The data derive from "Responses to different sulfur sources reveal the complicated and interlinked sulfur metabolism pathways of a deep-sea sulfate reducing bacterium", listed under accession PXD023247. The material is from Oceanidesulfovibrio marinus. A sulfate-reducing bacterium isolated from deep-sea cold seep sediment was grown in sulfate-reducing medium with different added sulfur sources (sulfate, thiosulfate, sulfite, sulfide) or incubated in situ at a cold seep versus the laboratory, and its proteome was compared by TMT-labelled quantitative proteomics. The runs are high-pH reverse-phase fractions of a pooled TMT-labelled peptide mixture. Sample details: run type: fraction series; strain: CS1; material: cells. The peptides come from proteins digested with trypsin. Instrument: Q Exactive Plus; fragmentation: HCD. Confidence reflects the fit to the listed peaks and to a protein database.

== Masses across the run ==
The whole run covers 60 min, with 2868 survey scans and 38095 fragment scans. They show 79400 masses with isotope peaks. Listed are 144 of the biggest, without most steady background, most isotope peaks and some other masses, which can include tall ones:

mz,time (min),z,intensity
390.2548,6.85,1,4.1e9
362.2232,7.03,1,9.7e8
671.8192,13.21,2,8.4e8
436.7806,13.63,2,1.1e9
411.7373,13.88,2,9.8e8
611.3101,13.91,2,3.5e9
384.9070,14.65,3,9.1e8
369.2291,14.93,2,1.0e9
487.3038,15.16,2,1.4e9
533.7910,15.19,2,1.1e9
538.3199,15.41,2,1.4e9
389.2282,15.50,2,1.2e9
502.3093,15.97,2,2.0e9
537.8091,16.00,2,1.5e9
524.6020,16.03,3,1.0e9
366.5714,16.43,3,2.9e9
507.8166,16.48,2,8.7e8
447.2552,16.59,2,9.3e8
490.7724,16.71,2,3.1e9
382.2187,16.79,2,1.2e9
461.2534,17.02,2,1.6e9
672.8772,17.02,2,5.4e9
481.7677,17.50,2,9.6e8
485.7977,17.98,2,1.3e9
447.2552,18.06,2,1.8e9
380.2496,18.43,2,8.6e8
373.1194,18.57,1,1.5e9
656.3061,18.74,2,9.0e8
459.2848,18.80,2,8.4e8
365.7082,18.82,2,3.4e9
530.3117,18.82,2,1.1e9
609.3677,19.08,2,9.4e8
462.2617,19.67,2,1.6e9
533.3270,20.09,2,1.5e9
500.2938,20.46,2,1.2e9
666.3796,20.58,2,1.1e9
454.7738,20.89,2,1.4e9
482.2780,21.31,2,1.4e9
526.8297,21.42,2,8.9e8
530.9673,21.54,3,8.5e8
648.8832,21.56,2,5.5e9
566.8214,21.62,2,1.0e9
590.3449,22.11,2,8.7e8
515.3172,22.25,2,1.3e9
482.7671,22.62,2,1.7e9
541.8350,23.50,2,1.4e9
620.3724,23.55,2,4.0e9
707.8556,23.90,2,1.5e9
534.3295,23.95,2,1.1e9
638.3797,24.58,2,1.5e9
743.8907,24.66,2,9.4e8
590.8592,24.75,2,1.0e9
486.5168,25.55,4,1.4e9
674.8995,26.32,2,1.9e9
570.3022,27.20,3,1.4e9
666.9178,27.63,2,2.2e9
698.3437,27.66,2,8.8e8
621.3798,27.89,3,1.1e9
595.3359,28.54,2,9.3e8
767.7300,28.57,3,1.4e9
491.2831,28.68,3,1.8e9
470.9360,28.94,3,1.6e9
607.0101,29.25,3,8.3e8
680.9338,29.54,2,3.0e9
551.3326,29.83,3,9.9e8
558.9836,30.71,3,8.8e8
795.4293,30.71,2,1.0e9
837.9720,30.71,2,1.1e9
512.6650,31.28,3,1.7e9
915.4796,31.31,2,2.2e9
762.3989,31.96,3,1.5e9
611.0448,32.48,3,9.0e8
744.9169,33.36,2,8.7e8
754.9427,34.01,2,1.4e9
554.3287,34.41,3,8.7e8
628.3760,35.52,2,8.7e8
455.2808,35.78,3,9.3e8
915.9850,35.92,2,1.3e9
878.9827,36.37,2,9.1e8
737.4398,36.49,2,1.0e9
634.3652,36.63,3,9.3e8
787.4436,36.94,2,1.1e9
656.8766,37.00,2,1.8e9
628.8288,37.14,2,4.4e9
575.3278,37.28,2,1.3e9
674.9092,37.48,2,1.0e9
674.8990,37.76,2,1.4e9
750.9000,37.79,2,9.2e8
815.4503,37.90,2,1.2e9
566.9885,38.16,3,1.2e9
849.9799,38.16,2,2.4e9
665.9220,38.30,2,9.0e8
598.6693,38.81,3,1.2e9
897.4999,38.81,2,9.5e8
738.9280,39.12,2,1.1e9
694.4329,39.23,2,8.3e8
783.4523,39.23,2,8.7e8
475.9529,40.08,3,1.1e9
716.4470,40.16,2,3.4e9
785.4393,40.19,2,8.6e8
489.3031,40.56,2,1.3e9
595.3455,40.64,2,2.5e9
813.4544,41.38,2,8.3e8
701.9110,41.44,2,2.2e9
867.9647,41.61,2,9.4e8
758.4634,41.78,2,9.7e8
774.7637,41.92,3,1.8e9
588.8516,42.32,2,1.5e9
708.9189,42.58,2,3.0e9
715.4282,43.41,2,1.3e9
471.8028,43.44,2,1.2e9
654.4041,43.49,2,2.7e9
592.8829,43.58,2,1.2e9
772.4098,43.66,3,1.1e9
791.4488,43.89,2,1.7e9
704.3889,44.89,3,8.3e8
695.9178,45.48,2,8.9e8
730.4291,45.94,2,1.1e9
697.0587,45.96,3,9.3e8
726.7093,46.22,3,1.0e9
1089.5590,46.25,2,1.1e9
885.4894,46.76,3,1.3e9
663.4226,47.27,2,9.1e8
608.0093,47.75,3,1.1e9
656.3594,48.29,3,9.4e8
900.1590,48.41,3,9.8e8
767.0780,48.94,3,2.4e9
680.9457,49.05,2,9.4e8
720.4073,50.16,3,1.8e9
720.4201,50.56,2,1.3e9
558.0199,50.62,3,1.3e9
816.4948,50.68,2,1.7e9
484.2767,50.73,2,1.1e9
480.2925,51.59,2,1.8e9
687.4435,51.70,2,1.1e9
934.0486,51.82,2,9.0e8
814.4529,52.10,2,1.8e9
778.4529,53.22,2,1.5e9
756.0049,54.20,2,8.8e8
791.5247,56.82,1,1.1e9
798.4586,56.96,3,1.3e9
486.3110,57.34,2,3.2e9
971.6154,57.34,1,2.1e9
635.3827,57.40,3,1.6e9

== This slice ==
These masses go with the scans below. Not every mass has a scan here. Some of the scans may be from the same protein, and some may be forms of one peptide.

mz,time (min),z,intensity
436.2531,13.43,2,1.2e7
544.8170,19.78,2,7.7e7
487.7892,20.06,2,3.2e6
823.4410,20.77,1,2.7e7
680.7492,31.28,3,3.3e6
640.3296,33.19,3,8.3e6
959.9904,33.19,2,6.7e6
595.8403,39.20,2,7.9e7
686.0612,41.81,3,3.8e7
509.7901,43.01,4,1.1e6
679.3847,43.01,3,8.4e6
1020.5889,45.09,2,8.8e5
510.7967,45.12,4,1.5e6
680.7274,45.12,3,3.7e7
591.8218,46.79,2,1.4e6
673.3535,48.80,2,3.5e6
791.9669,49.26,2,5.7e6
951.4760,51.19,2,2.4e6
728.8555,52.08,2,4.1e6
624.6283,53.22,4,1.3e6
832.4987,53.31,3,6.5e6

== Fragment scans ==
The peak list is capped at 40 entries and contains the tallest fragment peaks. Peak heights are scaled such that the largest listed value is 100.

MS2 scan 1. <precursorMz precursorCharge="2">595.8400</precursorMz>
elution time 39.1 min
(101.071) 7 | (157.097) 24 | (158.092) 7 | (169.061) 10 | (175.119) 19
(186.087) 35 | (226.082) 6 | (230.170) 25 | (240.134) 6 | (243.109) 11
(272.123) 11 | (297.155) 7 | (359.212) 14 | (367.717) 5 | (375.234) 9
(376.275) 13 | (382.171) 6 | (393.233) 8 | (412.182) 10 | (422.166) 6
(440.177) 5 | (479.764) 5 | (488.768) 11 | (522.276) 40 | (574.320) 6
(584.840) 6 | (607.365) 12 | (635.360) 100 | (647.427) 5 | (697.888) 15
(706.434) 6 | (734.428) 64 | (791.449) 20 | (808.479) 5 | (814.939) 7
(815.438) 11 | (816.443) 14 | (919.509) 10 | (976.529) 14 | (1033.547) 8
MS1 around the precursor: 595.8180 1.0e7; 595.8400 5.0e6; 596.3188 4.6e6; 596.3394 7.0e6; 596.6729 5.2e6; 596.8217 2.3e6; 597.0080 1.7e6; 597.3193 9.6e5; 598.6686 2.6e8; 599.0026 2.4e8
Assignment: (tmt)-SAWLESLR (prob. 90%)
Fragment matches: 175.119 = y(1) +R | 375.234 = y(3) +SL | 574.320 = b(3) +(tmt)-SAW | 816.443 = b(5) +LE | 158.092 = y(1)-NH3 | 230.170 = cleaved tag

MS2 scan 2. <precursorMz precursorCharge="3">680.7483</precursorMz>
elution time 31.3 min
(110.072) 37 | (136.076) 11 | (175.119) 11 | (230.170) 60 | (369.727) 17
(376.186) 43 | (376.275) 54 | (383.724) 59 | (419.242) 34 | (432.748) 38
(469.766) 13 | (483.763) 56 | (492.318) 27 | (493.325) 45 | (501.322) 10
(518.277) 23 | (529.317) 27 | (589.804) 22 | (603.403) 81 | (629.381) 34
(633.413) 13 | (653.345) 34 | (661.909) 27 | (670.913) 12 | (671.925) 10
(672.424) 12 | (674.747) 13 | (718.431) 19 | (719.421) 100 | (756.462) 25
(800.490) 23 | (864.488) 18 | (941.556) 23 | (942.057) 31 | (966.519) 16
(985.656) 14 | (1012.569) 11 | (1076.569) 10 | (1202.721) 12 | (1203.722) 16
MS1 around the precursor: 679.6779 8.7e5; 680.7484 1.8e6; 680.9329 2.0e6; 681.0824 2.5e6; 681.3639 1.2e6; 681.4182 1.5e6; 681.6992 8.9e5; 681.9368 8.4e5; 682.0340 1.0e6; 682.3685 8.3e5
Assignment: (tmt)-GLEPK(tmt)PIEN(deam)GAVK(tmt) (prob. 65%)
Fragment matches: 376.275 = y(1) +K(tmt) | 603.403 = y(4) +GAV | 718.431 = y(5) +N(deam) | 756.462 = y(10)^2+ | 529.317 = b(3) +(tmt)-GLE | 492.318 = b(5)^2+ +PK(tmt) | 661.909 = b(8)^2+ +PIE | 719.421 = b(9)^2+ +N(deam) | 501.322 = a(3) | 674.747 = prec-H2O^3+ | 230.170 = cleaved tag

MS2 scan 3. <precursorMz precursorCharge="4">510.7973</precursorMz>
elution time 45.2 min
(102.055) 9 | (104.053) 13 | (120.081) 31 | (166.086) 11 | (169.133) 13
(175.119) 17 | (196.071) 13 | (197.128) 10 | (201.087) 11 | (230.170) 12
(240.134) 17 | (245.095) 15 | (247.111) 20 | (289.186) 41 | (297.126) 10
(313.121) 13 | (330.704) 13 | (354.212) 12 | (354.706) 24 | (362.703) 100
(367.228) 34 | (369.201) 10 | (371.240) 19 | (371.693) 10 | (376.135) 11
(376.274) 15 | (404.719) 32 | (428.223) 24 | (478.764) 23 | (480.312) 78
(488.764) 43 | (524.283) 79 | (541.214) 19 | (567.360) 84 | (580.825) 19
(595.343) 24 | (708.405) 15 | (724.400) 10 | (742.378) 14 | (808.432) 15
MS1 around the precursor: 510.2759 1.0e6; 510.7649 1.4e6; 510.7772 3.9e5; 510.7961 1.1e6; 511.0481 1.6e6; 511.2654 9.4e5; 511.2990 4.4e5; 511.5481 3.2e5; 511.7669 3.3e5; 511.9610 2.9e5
Assignment: (tmt)-MHPAAAPAALAELPVPVR (prob. 90%)
Fragment matches: 175.119 = y(1) +R | 371.240 = y(3) +PV | 567.360 = y(5) +PV | 369.201 = b(5)^2+ | 808.432 = b(6) +A | 404.719 = b(6)^2+ | 488.764 = b(8)^2+ +PA | 524.283 = b(9)^2+ +A | 580.825 = b(10)^2+ +L | 354.212 = y(3)-NH3 | 240.134 = int. PAA | 102.055 = imm. E | 104.053 = imm. M | 230.170 = cleaved tag

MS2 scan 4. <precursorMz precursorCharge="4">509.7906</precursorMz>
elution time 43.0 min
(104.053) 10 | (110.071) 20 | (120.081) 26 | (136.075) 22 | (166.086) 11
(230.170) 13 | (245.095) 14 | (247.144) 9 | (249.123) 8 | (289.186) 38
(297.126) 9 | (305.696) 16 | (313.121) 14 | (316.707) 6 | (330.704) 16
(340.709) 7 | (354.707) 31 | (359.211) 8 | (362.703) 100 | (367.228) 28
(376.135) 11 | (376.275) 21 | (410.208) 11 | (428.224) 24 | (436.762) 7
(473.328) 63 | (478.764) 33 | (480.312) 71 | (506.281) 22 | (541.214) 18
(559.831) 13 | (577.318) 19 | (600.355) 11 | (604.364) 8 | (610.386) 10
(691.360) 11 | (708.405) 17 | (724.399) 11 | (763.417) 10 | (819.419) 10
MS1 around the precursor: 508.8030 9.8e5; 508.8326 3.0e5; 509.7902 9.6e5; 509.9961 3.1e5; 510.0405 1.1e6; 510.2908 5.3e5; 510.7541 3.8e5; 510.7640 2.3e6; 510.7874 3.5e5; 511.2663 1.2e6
Assignment: (tmt)-EFANQVVFYVHPK(tmt) (prob. 99%)
Fragment matches: 376.275 = y(1) +K(tmt) | 473.328 = y(2) +P | 610.386 = y(3) +H | 305.696 = y(3)^2+ | 436.762 = y(5)^2+ +YV | 559.831 = y(7)^2+ +VF | 359.211 = b(1) +(tmt)-E | 506.281 = b(2) +F | 577.318 = b(3) +A | 691.360 = b(4) +N | 819.419 = b(5) +Q | 410.208 = int. VFY | 110.071 = imm. H | 120.081 = imm. F | 136.075 = imm. Y | 230.170 = cleaved tag

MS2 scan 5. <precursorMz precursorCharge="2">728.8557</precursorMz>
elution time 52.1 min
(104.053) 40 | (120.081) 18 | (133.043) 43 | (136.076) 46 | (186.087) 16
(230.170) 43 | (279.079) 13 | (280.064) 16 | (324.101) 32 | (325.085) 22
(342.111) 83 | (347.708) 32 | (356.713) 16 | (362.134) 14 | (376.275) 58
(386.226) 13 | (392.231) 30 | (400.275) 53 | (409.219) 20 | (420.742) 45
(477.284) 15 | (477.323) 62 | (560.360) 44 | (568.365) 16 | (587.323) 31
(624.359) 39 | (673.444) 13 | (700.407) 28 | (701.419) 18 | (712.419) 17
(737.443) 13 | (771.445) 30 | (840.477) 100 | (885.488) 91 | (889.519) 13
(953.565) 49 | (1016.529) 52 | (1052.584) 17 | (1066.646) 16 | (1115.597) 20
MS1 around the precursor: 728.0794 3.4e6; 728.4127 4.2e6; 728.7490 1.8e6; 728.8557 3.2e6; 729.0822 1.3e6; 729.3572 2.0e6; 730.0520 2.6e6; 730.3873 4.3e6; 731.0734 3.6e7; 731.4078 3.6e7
Assignment: (tmt)-IEDIANMVC(cam)Y (prob. 99%)
Fragment matches: 342.111 = y(2) +C(cam)Y | 587.323 = b(3) +(tmt)-IED | 700.407 = b(4) +I | 771.445 = b(5) +A | 885.488 = b(6) +N | 1016.529 = b(7) +M | 1115.597 = b(8) +V | 324.101 = y(2)-H2O | 104.053 = imm. M | 133.043 = imm. C(cam) | 136.076 = imm. Y | 230.170 = cleaved tag

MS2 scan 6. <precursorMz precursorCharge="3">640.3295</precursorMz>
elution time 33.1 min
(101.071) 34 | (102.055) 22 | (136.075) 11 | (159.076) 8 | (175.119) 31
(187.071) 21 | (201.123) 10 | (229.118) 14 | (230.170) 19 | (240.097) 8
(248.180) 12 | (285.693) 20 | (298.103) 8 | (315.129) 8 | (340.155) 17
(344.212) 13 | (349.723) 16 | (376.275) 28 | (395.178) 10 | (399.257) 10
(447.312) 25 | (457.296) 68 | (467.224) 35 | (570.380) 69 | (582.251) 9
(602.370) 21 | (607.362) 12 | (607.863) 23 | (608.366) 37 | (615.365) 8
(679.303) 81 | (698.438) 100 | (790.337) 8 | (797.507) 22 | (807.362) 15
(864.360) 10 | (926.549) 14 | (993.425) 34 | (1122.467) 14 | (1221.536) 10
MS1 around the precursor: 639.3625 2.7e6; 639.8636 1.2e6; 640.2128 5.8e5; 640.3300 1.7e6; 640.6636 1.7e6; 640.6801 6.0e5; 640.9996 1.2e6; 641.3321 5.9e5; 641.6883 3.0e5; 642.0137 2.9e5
Assignment: (tmt)-NLLQVEGEQPDYER (prob. 99%)
Fragment matches: 175.119 = y(1) +R | 467.224 = y(3) +YE | 582.251 = y(4) +D | 679.303 = y(5) +P | 340.155 = y(5)^2+ | 807.362 = y(6) +Q | 993.425 = y(8) +GE | 1122.467 = y(9) +E | 1221.536 = y(10) +V | 344.212 = b(1) +(tmt)-N | 457.296 = b(2) +L | 570.380 = b(3) +L | 698.438 = b(4) +Q | 797.507 = b(5) +V | 926.549 = b(6) +E | 790.337 = y(6)-NH3 | 395.178 = y(6)-H2O^2+ | 159.076 = int. EG-CO | 187.071 = int. EG | 201.123 = int. VE-CO | 229.118 = int. VE | 315.129 = int. GEQ | 101.071 = imm. Q | 102.055 = imm. E | 136.075 = imm. Y | 230.170 = cleaved tag

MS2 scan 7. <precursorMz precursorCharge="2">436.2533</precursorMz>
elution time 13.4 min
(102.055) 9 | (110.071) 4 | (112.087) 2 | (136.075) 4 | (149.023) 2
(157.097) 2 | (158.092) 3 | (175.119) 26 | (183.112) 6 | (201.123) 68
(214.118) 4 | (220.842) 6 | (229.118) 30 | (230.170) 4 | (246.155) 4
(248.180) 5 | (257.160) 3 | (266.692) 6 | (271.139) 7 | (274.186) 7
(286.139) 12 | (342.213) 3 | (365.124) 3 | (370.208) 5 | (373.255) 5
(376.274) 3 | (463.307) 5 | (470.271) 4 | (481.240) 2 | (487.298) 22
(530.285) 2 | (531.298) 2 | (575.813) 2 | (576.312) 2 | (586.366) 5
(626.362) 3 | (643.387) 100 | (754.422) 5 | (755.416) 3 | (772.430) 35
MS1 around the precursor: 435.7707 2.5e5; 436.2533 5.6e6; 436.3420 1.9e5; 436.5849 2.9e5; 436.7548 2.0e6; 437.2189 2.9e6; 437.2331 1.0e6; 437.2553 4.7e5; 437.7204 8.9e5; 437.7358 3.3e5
Assignment: VEGVNVVR (prob. 99%)
Fragment matches: 175.119 = y(1) +R | 274.186 = y(2) +V | 373.255 = y(3) +V | 487.298 = y(4) +N | 586.366 = y(5) +V | 643.387 = y(6) +G | 772.430 = y(7) +E | 229.118 = b(2) +VE | 286.139 = b(3) +G | 158.092 = y(1)-NH3 | 257.160 = y(2)-NH3 | 470.271 = y(4)-NH3 | 626.362 = y(6)-NH3 | 754.422 = y(7)-H2O | 481.240 = b(5)-H2O | 201.123 = a(2) | 157.097 = int. GV | 214.118 = int. VN | 271.139 = int. GVN | 370.208 = int. GVNV | 102.055 = imm. E | 112.087 = imm. R-NH3

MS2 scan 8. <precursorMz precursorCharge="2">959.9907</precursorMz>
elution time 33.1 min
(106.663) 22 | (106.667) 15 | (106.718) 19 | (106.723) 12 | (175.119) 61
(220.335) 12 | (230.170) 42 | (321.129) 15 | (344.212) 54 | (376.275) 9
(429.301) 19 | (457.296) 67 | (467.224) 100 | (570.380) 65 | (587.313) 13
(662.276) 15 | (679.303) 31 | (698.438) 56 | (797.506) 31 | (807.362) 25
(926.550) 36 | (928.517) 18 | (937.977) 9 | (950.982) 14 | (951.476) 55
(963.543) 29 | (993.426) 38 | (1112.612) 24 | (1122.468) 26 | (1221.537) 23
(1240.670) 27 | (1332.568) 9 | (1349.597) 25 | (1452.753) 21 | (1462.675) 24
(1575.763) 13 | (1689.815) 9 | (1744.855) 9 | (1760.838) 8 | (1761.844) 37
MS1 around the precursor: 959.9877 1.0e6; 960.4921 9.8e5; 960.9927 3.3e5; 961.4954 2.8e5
Same neutral mass as scan 6, in a different charge state and at about the same time. Shared peaks include that scan's b(6), y(1), y(3), y(5), y(6), y(8), y(9) and y(10).
Assignment: (tmt)-NLLQVEGEQPDYER (prob. 99%)
Fragment matches: 175.119 = y(1) +R | 467.224 = y(3) +YE | 679.303 = y(5) +PD | 807.362 = y(6) +Q | 993.426 = y(8) +GE | 1122.468 = y(9) +E | 1221.537 = y(10) +V | 1349.597 = y(11) +Q | 1462.675 = y(12) +L | 1575.763 = y(13) +L | 344.212 = b(1) +(tmt)-N | 457.296 = b(2) +L | 570.380 = b(3) +L | 698.438 = b(4) +Q | 797.506 = b(5) +V | 926.550 = b(6) +E | 1112.612 = b(8) +GE | 1240.670 = b(9) +Q | 1452.753 = b(11) +PD | 1744.855 = b(13) +YE | 662.276 = y(5)-NH3 | 1332.568 = y(11)-NH3 | 429.301 = a(2) | 950.982 = prec-H2O^2+ | 951.476 = prec-NH3^2+ | 230.170 = cleaved tag

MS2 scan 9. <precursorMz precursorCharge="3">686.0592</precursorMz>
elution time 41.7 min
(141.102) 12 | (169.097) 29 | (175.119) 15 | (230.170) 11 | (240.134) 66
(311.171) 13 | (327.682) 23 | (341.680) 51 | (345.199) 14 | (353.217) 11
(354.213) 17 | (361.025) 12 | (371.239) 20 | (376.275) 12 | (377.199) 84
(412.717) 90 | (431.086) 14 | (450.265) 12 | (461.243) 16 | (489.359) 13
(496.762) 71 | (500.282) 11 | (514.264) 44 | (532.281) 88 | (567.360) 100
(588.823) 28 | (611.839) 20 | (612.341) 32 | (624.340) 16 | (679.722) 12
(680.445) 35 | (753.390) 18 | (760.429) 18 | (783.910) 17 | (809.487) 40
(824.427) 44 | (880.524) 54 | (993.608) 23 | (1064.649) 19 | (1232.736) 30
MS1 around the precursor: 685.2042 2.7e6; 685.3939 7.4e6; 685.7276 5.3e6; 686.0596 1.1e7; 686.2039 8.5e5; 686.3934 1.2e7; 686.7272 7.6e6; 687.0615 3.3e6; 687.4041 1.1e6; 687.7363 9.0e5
Compared with scan 3, this peptide measures about 16.00 Da heavier. Shared peaks include scan 3's y(1), y(3) and y(5). Shifted by that mass, divided by the ion's charge: that scan's b(6) to 824.427, b(6)^2+ to 412.717, b(8)^2+ to 496.762, b(9)^2+ to 532.281, b(10)^2+ to 588.823.
Assignment: (tmt)-M(ox)HPAAAPAALAELPVPVR (prob. 98%)
Fragment matches: 175.119 = y(1) +R | 371.239 = y(3) +PV | 567.360 = y(5) +PV | 680.445 = y(6) +L | 809.487 = y(7) +E | 880.524 = y(8) +A | 993.608 = y(9) +L | 1064.649 = y(10) +A | 1232.736 = y(12) +PA | 514.264 = b(2) +(tmt)-M(ox)H | 341.680 = b(4)^2+ +PA | 753.390 = b(5) +A | 824.427 = b(6) +A | 412.717 = b(6)^2+ | 461.243 = b(7)^2+ +P | 496.762 = b(8)^2+ +A | 532.281 = b(9)^2+ +A | 588.823 = b(10)^2+ +L | 624.340 = b(11)^2+ +A | 354.213 = y(3)-NH3 | 450.265 = b(2)-CH4SO | 760.429 = b(6)-CH4SO | 141.102 = int. PA-CO | 169.097 = int. PA | 240.134 = int. PAA | 311.171 = int. PAAA | 353.217 = int. PAAL | 230.170 = cleaved tag

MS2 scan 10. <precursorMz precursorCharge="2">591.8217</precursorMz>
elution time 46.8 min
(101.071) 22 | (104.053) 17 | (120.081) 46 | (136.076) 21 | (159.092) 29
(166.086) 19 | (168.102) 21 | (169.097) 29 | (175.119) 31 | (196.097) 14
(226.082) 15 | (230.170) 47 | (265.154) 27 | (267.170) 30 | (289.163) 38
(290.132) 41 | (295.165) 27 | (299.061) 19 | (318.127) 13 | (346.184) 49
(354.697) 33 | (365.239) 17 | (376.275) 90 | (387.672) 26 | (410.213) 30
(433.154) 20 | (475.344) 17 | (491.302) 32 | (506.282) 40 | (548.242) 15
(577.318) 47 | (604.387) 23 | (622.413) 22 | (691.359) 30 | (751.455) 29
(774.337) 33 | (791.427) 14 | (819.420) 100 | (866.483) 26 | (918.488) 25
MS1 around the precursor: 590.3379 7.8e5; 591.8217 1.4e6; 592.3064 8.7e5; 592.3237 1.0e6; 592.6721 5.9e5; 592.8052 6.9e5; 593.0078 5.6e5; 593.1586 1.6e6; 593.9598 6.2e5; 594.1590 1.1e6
Against scan 4, this peptide measures about 853.50 Da lighter. Recurring here: scan 4's b(2), b(3), b(4) and b(5).
Assignment: (tmt)-EFANQVVF (prob. 99%)
Fragment matches: 166.086 = y(1) +F | 265.154 = y(2) +V | 506.282 = b(2) +(tmt)-EF | 577.318 = b(3) +A | 691.359 = b(4) +N | 819.420 = b(5) +Q | 918.488 = b(6) +V | 791.427 = a(5) | 101.071 = imm. Q | 120.081 = imm. F | 230.170 = cleaved tag

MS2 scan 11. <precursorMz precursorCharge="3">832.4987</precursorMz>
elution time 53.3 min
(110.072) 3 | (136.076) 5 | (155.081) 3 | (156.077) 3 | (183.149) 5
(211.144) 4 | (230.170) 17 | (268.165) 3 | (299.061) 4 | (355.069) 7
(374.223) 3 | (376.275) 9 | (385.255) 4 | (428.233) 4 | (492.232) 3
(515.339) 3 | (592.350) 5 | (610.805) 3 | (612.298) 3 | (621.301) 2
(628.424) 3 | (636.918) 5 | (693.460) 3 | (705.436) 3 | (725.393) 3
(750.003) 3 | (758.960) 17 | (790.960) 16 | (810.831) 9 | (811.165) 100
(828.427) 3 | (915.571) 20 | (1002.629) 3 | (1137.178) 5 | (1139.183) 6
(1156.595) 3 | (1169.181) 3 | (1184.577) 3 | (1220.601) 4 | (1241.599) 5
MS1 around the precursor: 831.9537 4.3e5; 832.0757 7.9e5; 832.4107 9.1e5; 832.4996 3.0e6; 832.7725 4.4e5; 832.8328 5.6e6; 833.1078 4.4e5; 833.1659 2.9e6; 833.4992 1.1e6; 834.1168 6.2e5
Assignment: (tmt)-M(ox)DYTQILLK(tmt)PLISEK(tmt) (prob. 99%)
Fragment matches: 376.275 = y(1) +K(tmt) | 592.350 = y(3) +SE | 705.436 = y(4) +I | 915.571 = y(6) +PL | 636.918 = y(7)^2+ +K(tmt) | 693.460 = y(8)^2+ +L | 750.003 = y(9)^2+ +L | 1002.629 = y(13)^2+ | 492.232 = b(2) +(tmt)-M(ox)D | 790.960 = b(9)^2+ | 428.233 = b(2)-CH4SO | 811.165 = prec-CH4SO^3+ | 136.076 = imm. Y | 230.170 = cleaved tag

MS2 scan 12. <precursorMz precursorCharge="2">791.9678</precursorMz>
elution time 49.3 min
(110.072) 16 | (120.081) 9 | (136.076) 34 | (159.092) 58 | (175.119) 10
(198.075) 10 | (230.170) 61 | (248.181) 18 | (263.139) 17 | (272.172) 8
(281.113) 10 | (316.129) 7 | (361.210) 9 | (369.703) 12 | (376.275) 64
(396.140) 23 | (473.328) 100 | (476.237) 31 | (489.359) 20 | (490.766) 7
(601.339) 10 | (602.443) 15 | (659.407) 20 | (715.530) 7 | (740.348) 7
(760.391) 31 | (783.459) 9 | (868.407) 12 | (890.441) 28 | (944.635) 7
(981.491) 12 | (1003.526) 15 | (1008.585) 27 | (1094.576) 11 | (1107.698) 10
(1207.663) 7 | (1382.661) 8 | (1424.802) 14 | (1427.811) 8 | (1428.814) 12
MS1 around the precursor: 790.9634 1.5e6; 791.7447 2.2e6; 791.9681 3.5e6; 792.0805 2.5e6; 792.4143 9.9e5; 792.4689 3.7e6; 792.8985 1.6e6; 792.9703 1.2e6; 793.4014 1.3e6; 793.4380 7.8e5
Assignment: (tmt)-MDYTQILLK(tmt) (prob. 99%)
Fragment matches: 376.275 = y(1) +K(tmt) | 489.359 = y(2) +L | 602.443 = y(3) +L | 715.530 = y(4) +I | 944.635 = y(6) +TQ | 1107.698 = y(7) +Y | 361.210 = b(1) +(tmt)-M | 476.237 = b(2) +D | 740.348 = b(4) +YT | 868.407 = b(5) +Q | 981.491 = b(6) +I | 1094.576 = b(7) +L | 1207.663 = b(8) +L | 783.459 = prec-NH3^2+ | 136.076 = imm. Y | 230.170 = cleaved tag

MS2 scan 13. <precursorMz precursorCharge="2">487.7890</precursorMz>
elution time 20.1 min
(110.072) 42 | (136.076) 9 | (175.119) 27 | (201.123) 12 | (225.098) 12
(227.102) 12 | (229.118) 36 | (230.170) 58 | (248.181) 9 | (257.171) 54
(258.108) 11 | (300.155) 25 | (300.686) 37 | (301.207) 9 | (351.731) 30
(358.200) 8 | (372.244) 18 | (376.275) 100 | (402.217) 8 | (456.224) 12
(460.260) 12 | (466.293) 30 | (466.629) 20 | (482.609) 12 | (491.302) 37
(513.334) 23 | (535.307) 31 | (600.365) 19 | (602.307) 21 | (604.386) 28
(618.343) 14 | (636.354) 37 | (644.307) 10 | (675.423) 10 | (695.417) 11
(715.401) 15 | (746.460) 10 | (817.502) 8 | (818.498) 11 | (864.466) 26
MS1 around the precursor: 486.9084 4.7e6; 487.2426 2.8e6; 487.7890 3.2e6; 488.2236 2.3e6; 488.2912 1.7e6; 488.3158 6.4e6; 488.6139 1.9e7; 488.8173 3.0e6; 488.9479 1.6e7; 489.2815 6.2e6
Assignment: LDAALDK(tmt) (prob. 99%)
Fragment matches: 376.275 = y(1) +K(tmt) | 491.302 = y(2) +D | 604.386 = y(3) +L | 675.423 = y(4) +A | 746.460 = y(5) +A | 229.118 = b(2) +LD | 300.155 = b(3) +A | 201.123 = a(2) | 258.108 = int. DAA | 230.170 = cleaved tag

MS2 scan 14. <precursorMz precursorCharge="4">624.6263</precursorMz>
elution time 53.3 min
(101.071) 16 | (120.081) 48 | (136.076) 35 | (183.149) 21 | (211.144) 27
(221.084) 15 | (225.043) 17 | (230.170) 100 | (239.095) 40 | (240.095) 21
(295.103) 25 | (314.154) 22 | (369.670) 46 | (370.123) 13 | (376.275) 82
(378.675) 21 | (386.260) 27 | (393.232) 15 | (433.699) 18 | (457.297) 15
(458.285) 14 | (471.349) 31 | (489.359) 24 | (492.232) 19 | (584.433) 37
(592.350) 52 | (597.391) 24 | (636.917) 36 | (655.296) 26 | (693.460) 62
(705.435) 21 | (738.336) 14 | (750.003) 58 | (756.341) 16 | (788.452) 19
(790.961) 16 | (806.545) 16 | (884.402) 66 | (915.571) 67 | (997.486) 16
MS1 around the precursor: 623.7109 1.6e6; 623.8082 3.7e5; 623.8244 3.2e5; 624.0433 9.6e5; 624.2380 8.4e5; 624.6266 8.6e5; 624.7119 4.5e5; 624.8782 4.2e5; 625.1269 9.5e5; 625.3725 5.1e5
The same neutral mass as scan 11, at another charge and at about the same time. Shared peaks include that scan's b(9)^2+, y(1), y(3), y(4), y(6), y(7)^2+, y(8)^2+ and y(9)^2+.
Assignment: (tmt)-M(ox)DYTQILLK(tmt)PLISEK(tmt) (prob. 99%)
Fragment matches: 376.275 = y(1) +K(tmt) | 592.350 = y(3) +SE | 705.435 = y(4) +I | 915.571 = y(6) +PL | 458.285 = y(6)^2+ | 636.917 = y(7)^2+ +K(tmt) | 693.460 = y(8)^2+ +L | 750.003 = y(9)^2+ +L | 806.545 = y(10)^2+ +I | 492.232 = b(2) +(tmt)-M(ox)D | 655.296 = b(3) +Y | 756.341 = b(4) +T | 884.402 = b(5) +Q | 997.486 = b(6) +I | 790.961 = b(9)^2+ +LLK(tmt) | 738.336 = b(4)-H2O | 183.149 = int. PL-CO | 211.144 = int. PL | 471.349 = int. LK(tmt) | 584.433 = int. LLK(tmt) | 101.071 = imm. Q | 136.076 = imm. Y | 230.170 = cleaved tag

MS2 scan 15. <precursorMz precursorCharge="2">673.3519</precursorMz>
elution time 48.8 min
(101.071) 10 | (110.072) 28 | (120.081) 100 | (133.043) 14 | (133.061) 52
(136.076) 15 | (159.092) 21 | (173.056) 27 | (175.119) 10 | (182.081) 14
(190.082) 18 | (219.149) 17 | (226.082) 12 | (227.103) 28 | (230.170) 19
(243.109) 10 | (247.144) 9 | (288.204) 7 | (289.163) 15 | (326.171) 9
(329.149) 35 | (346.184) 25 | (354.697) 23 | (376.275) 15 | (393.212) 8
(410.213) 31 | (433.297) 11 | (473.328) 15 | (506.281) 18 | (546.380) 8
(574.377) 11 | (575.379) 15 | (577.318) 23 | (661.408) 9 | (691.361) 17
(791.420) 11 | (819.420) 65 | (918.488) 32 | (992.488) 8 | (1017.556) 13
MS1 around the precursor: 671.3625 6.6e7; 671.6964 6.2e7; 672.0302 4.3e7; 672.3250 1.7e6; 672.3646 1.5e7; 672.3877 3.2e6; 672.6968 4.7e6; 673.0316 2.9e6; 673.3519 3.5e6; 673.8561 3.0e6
Against scan 10, the neutral mass is about 163.06 Da heavier. The peaks in common include that scan's b(2), b(3), b(4), b(5) and b(6). Moved by the same mass: scan 10's y(1) to 329.149 (y(2) here).
Assignment: (tmt)-EFANQVVFY (prob. 99%)
Fragment matches: 182.081 = y(1) +Y | 329.149 = y(2) +F | 506.281 = b(2) +(tmt)-EF | 577.318 = b(3) +A | 691.361 = b(4) +N | 819.420 = b(5) +Q | 918.488 = b(6) +V | 1017.556 = b(7) +V | 791.420 = a(5) | 219.149 = int. VF-CO | 243.109 = int. NQ | 247.144 = int. VF | 101.071 = imm. Q | 120.081 = imm. F | 136.076 = imm. Y | 230.170 = cleaved tag

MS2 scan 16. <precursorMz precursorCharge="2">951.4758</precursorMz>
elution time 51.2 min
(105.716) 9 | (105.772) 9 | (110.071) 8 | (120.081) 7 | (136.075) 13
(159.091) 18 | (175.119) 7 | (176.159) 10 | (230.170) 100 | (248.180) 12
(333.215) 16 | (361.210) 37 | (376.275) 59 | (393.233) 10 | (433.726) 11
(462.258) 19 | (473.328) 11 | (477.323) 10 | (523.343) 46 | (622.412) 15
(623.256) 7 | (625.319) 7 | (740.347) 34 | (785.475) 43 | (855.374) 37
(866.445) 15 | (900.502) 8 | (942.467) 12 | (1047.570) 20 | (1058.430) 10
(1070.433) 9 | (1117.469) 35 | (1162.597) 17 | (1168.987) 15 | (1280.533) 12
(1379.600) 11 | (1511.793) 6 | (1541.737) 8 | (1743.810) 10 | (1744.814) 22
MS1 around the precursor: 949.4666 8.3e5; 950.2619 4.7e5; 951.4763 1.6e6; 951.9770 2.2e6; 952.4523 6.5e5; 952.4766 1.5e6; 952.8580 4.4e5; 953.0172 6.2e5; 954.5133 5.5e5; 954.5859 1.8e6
Assignment: (tmt)-MTYDDFDYVFK(tmt) (prob. 99%)
Fragment matches: 376.275 = y(1) +K(tmt) | 523.343 = y(2) +F | 622.412 = y(3) +V | 785.475 = y(4) +Y | 900.502 = y(5) +D | 1047.570 = y(6) +F | 1162.597 = y(7) +D | 1541.737 = y(10) +TYD | 361.210 = b(1) +(tmt)-M | 462.258 = b(2) +T | 625.319 = b(3) +Y | 740.347 = b(4) +D | 855.374 = b(5) +D | 1117.469 = b(7) +FD | 1280.533 = b(8) +Y | 1379.600 = b(9) +V | 333.215 = a(1) | 942.467 = prec-H2O^2+ | 120.081 = imm. F | 136.075 = imm. Y | 230.170 = cleaved tag

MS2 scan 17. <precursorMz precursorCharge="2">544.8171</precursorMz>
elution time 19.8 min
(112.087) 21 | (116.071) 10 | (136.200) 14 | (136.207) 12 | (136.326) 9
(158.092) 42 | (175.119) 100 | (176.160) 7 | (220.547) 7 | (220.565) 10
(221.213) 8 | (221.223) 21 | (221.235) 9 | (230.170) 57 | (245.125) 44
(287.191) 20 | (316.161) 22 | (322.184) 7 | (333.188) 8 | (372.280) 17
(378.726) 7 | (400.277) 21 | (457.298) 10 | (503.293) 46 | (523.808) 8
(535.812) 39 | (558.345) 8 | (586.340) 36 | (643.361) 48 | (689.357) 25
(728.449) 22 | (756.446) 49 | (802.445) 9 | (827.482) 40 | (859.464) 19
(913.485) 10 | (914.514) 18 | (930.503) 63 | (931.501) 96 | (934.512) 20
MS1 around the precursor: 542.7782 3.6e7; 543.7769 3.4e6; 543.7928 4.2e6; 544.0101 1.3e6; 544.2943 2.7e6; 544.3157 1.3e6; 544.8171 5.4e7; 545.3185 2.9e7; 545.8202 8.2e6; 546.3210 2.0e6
Assignment: (tmt)-GIGEGIASR (prob. 99%)
Fragment matches: 175.119 = y(1) +R | 333.188 = y(3) +AS | 503.293 = y(5) +GI | 689.357 = y(7) +GE | 802.445 = y(8) +I | 287.191 = b(1) +(tmt)-G | 400.277 = b(2) +I | 457.298 = b(3) +G | 586.340 = b(4) +E | 643.361 = b(5) +G | 756.446 = b(6) +I | 827.482 = b(7) +A | 914.514 = b(8) +S | 158.092 = y(1)-NH3 | 245.125 = y(2)-NH3 | 316.161 = y(3)-NH3 | 372.280 = a(2) | 558.345 = a(4) | 728.449 = a(6) | 535.812 = prec-H2O^2+ | 112.087 = imm. R-NH3 | 230.170 = cleaved tag

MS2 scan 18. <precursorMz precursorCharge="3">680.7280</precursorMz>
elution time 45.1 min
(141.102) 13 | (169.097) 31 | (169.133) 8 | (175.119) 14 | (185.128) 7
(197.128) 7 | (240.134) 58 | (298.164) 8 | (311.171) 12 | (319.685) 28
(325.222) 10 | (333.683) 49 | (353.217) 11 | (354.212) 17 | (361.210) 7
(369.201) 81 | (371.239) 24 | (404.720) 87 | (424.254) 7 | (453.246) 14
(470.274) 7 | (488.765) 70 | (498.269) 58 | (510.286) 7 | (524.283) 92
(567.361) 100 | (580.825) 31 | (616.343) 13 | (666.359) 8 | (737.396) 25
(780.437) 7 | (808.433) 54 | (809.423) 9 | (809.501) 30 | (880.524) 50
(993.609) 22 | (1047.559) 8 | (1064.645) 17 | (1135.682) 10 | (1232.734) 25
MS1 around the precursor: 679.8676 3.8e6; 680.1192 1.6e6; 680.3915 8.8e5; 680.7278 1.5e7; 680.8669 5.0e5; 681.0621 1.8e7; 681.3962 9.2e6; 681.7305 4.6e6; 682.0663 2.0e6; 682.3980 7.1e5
The same neutral mass as scan 3, at another charge and at about the same time. Recurring here: that scan's b(6), b(6)^2+, b(8)^2+, b(9)^2+, b(10)^2+, y(1), y(3) and y(5).
Assignment: (tmt)-MHPAAAPAALAELPVPVR (prob. 99%)
Fragment matches: 175.119 = y(1) +R | 371.239 = y(3) +PV | 567.361 = y(5) +PV | 880.524 = y(8) +AEL | 993.609 = y(9) +L | 1064.645 = y(10) +A | 1135.682 = y(11) +A | 1232.734 = y(12) +P | 361.210 = b(1) +(tmt)-M | 498.269 = b(2) +H | 298.164 = b(3)^2+ +P | 666.359 = b(4) +A | 333.683 = b(4)^2+ | 737.396 = b(5) +A | 369.201 = b(5)^2+ | 808.433 = b(6) +A | 404.720 = b(6)^2+ | 453.246 = b(7)^2+ +P | 488.765 = b(8)^2+ +A | 1047.559 = b(9) +A | 524.283 = b(9)^2+ | 580.825 = b(10)^2+ +L | 616.343 = b(11)^2+ +A | 354.212 = y(3)-NH3 | 470.274 = a(2) | 780.437 = a(6) | 141.102 = int. PA-CO | 169.097 = int. PA | 169.133 = int. PV-CO | 185.128 = int. AL | 197.128 = int. PV | 240.134 = int. PAA | 311.171 = int. PAAA | 353.217 = int. PAAL | 424.254 = int. PAALA

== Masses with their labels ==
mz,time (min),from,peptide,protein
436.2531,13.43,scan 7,VEGVNVVR,rplW
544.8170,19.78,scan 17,(tmt)-GIGEGIASR,SDR family oxidoreductase (A0A6P1ZL74)
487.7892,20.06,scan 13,LDAALDK(tmt),Uncharacterized protein (A0ABX6NE63)
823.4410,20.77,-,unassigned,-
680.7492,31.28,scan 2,(tmt)-GLEPK(tmt)PIEN(deam)GAVK(tmt) (uncertain),"Uncharacterized protein (A0ABX6NE63), if the peptide is right"
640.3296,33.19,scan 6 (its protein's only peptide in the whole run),(tmt)-NLLQVEGEQPDYER,Chemotaxis protein CheA (A0A6P1ZFE8) (rests on one peptide)
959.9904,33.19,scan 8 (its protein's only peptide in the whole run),(tmt)-NLLQVEGEQPDYER,Chemotaxis protein CheA (A0A6P1ZFE8) (rests on one peptide)
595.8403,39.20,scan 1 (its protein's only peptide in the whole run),(tmt)-SAWLESLR,O-acetyl-ADP-ribose deacetylase (A0A6P1ZK56) (rests on one peptide)
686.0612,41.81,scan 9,(tmt)-M(ox)HPAAAPAALAELPVPVR,Uncharacterized protein (A0ABX6NE63)
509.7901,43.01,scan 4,(tmt)-EFANQVVFYVHPK(tmt),rplW
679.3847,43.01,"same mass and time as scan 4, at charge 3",(tmt)-EFANQVVFYVHPK(tmt),rplW
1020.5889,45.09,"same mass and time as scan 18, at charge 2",(tmt)-MHPAAAPAALAELPVPVR,Uncharacterized protein (A0ABX6NE63)
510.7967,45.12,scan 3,(tmt)-MHPAAAPAALAELPVPVR,Uncharacterized protein (A0ABX6NE63)
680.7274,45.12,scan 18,(tmt)-MHPAAAPAALAELPVPVR,Uncharacterized protein (A0ABX6NE63)
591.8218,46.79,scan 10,(tmt)-EFANQVVF,rplW
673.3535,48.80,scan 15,(tmt)-EFANQVVFY,rplW
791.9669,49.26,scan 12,(tmt)-MDYTQILLK(tmt),rplW
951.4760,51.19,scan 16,(tmt)-MTYDDFDYVFK(tmt),SDR family oxidoreductase (A0A6P1ZL74)
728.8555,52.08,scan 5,(tmt)-IEDIANMVC(cam)Y,SDR family oxidoreductase (A0A6P1ZL74)
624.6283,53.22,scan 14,(tmt)-M(ox)DYTQILLK(tmt)PLISEK(tmt),rplW
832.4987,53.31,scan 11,(tmt)-M(ox)DYTQILLK(tmt)PLISEK(tmt),rplW

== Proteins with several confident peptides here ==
- Scans 3, 9, 13 and 18: 2 peptides of Uncharacterized protein (E8L03_02615, A0ABX6NE63). These scans cover residues 19-36 and 171-177 of its 287 residues. Scan 2 may belong here too.
- Scans 4, 7, 10, 11, 12, 14 and 15: 6 peptides of Large ribosomal subunit protein uL23 (rplW, A0A6P1ZCS1). These scans cover residues 1-15, 21-33 and 51-58 of its 96 residues.
- Scans 5, 16 and 17: 3 peptides of SDR family oxidoreductase (DQK91_05295, A0A6P1ZL74). These scans cover residues 18-26, 100-110 and 223-232 of its 250 residues.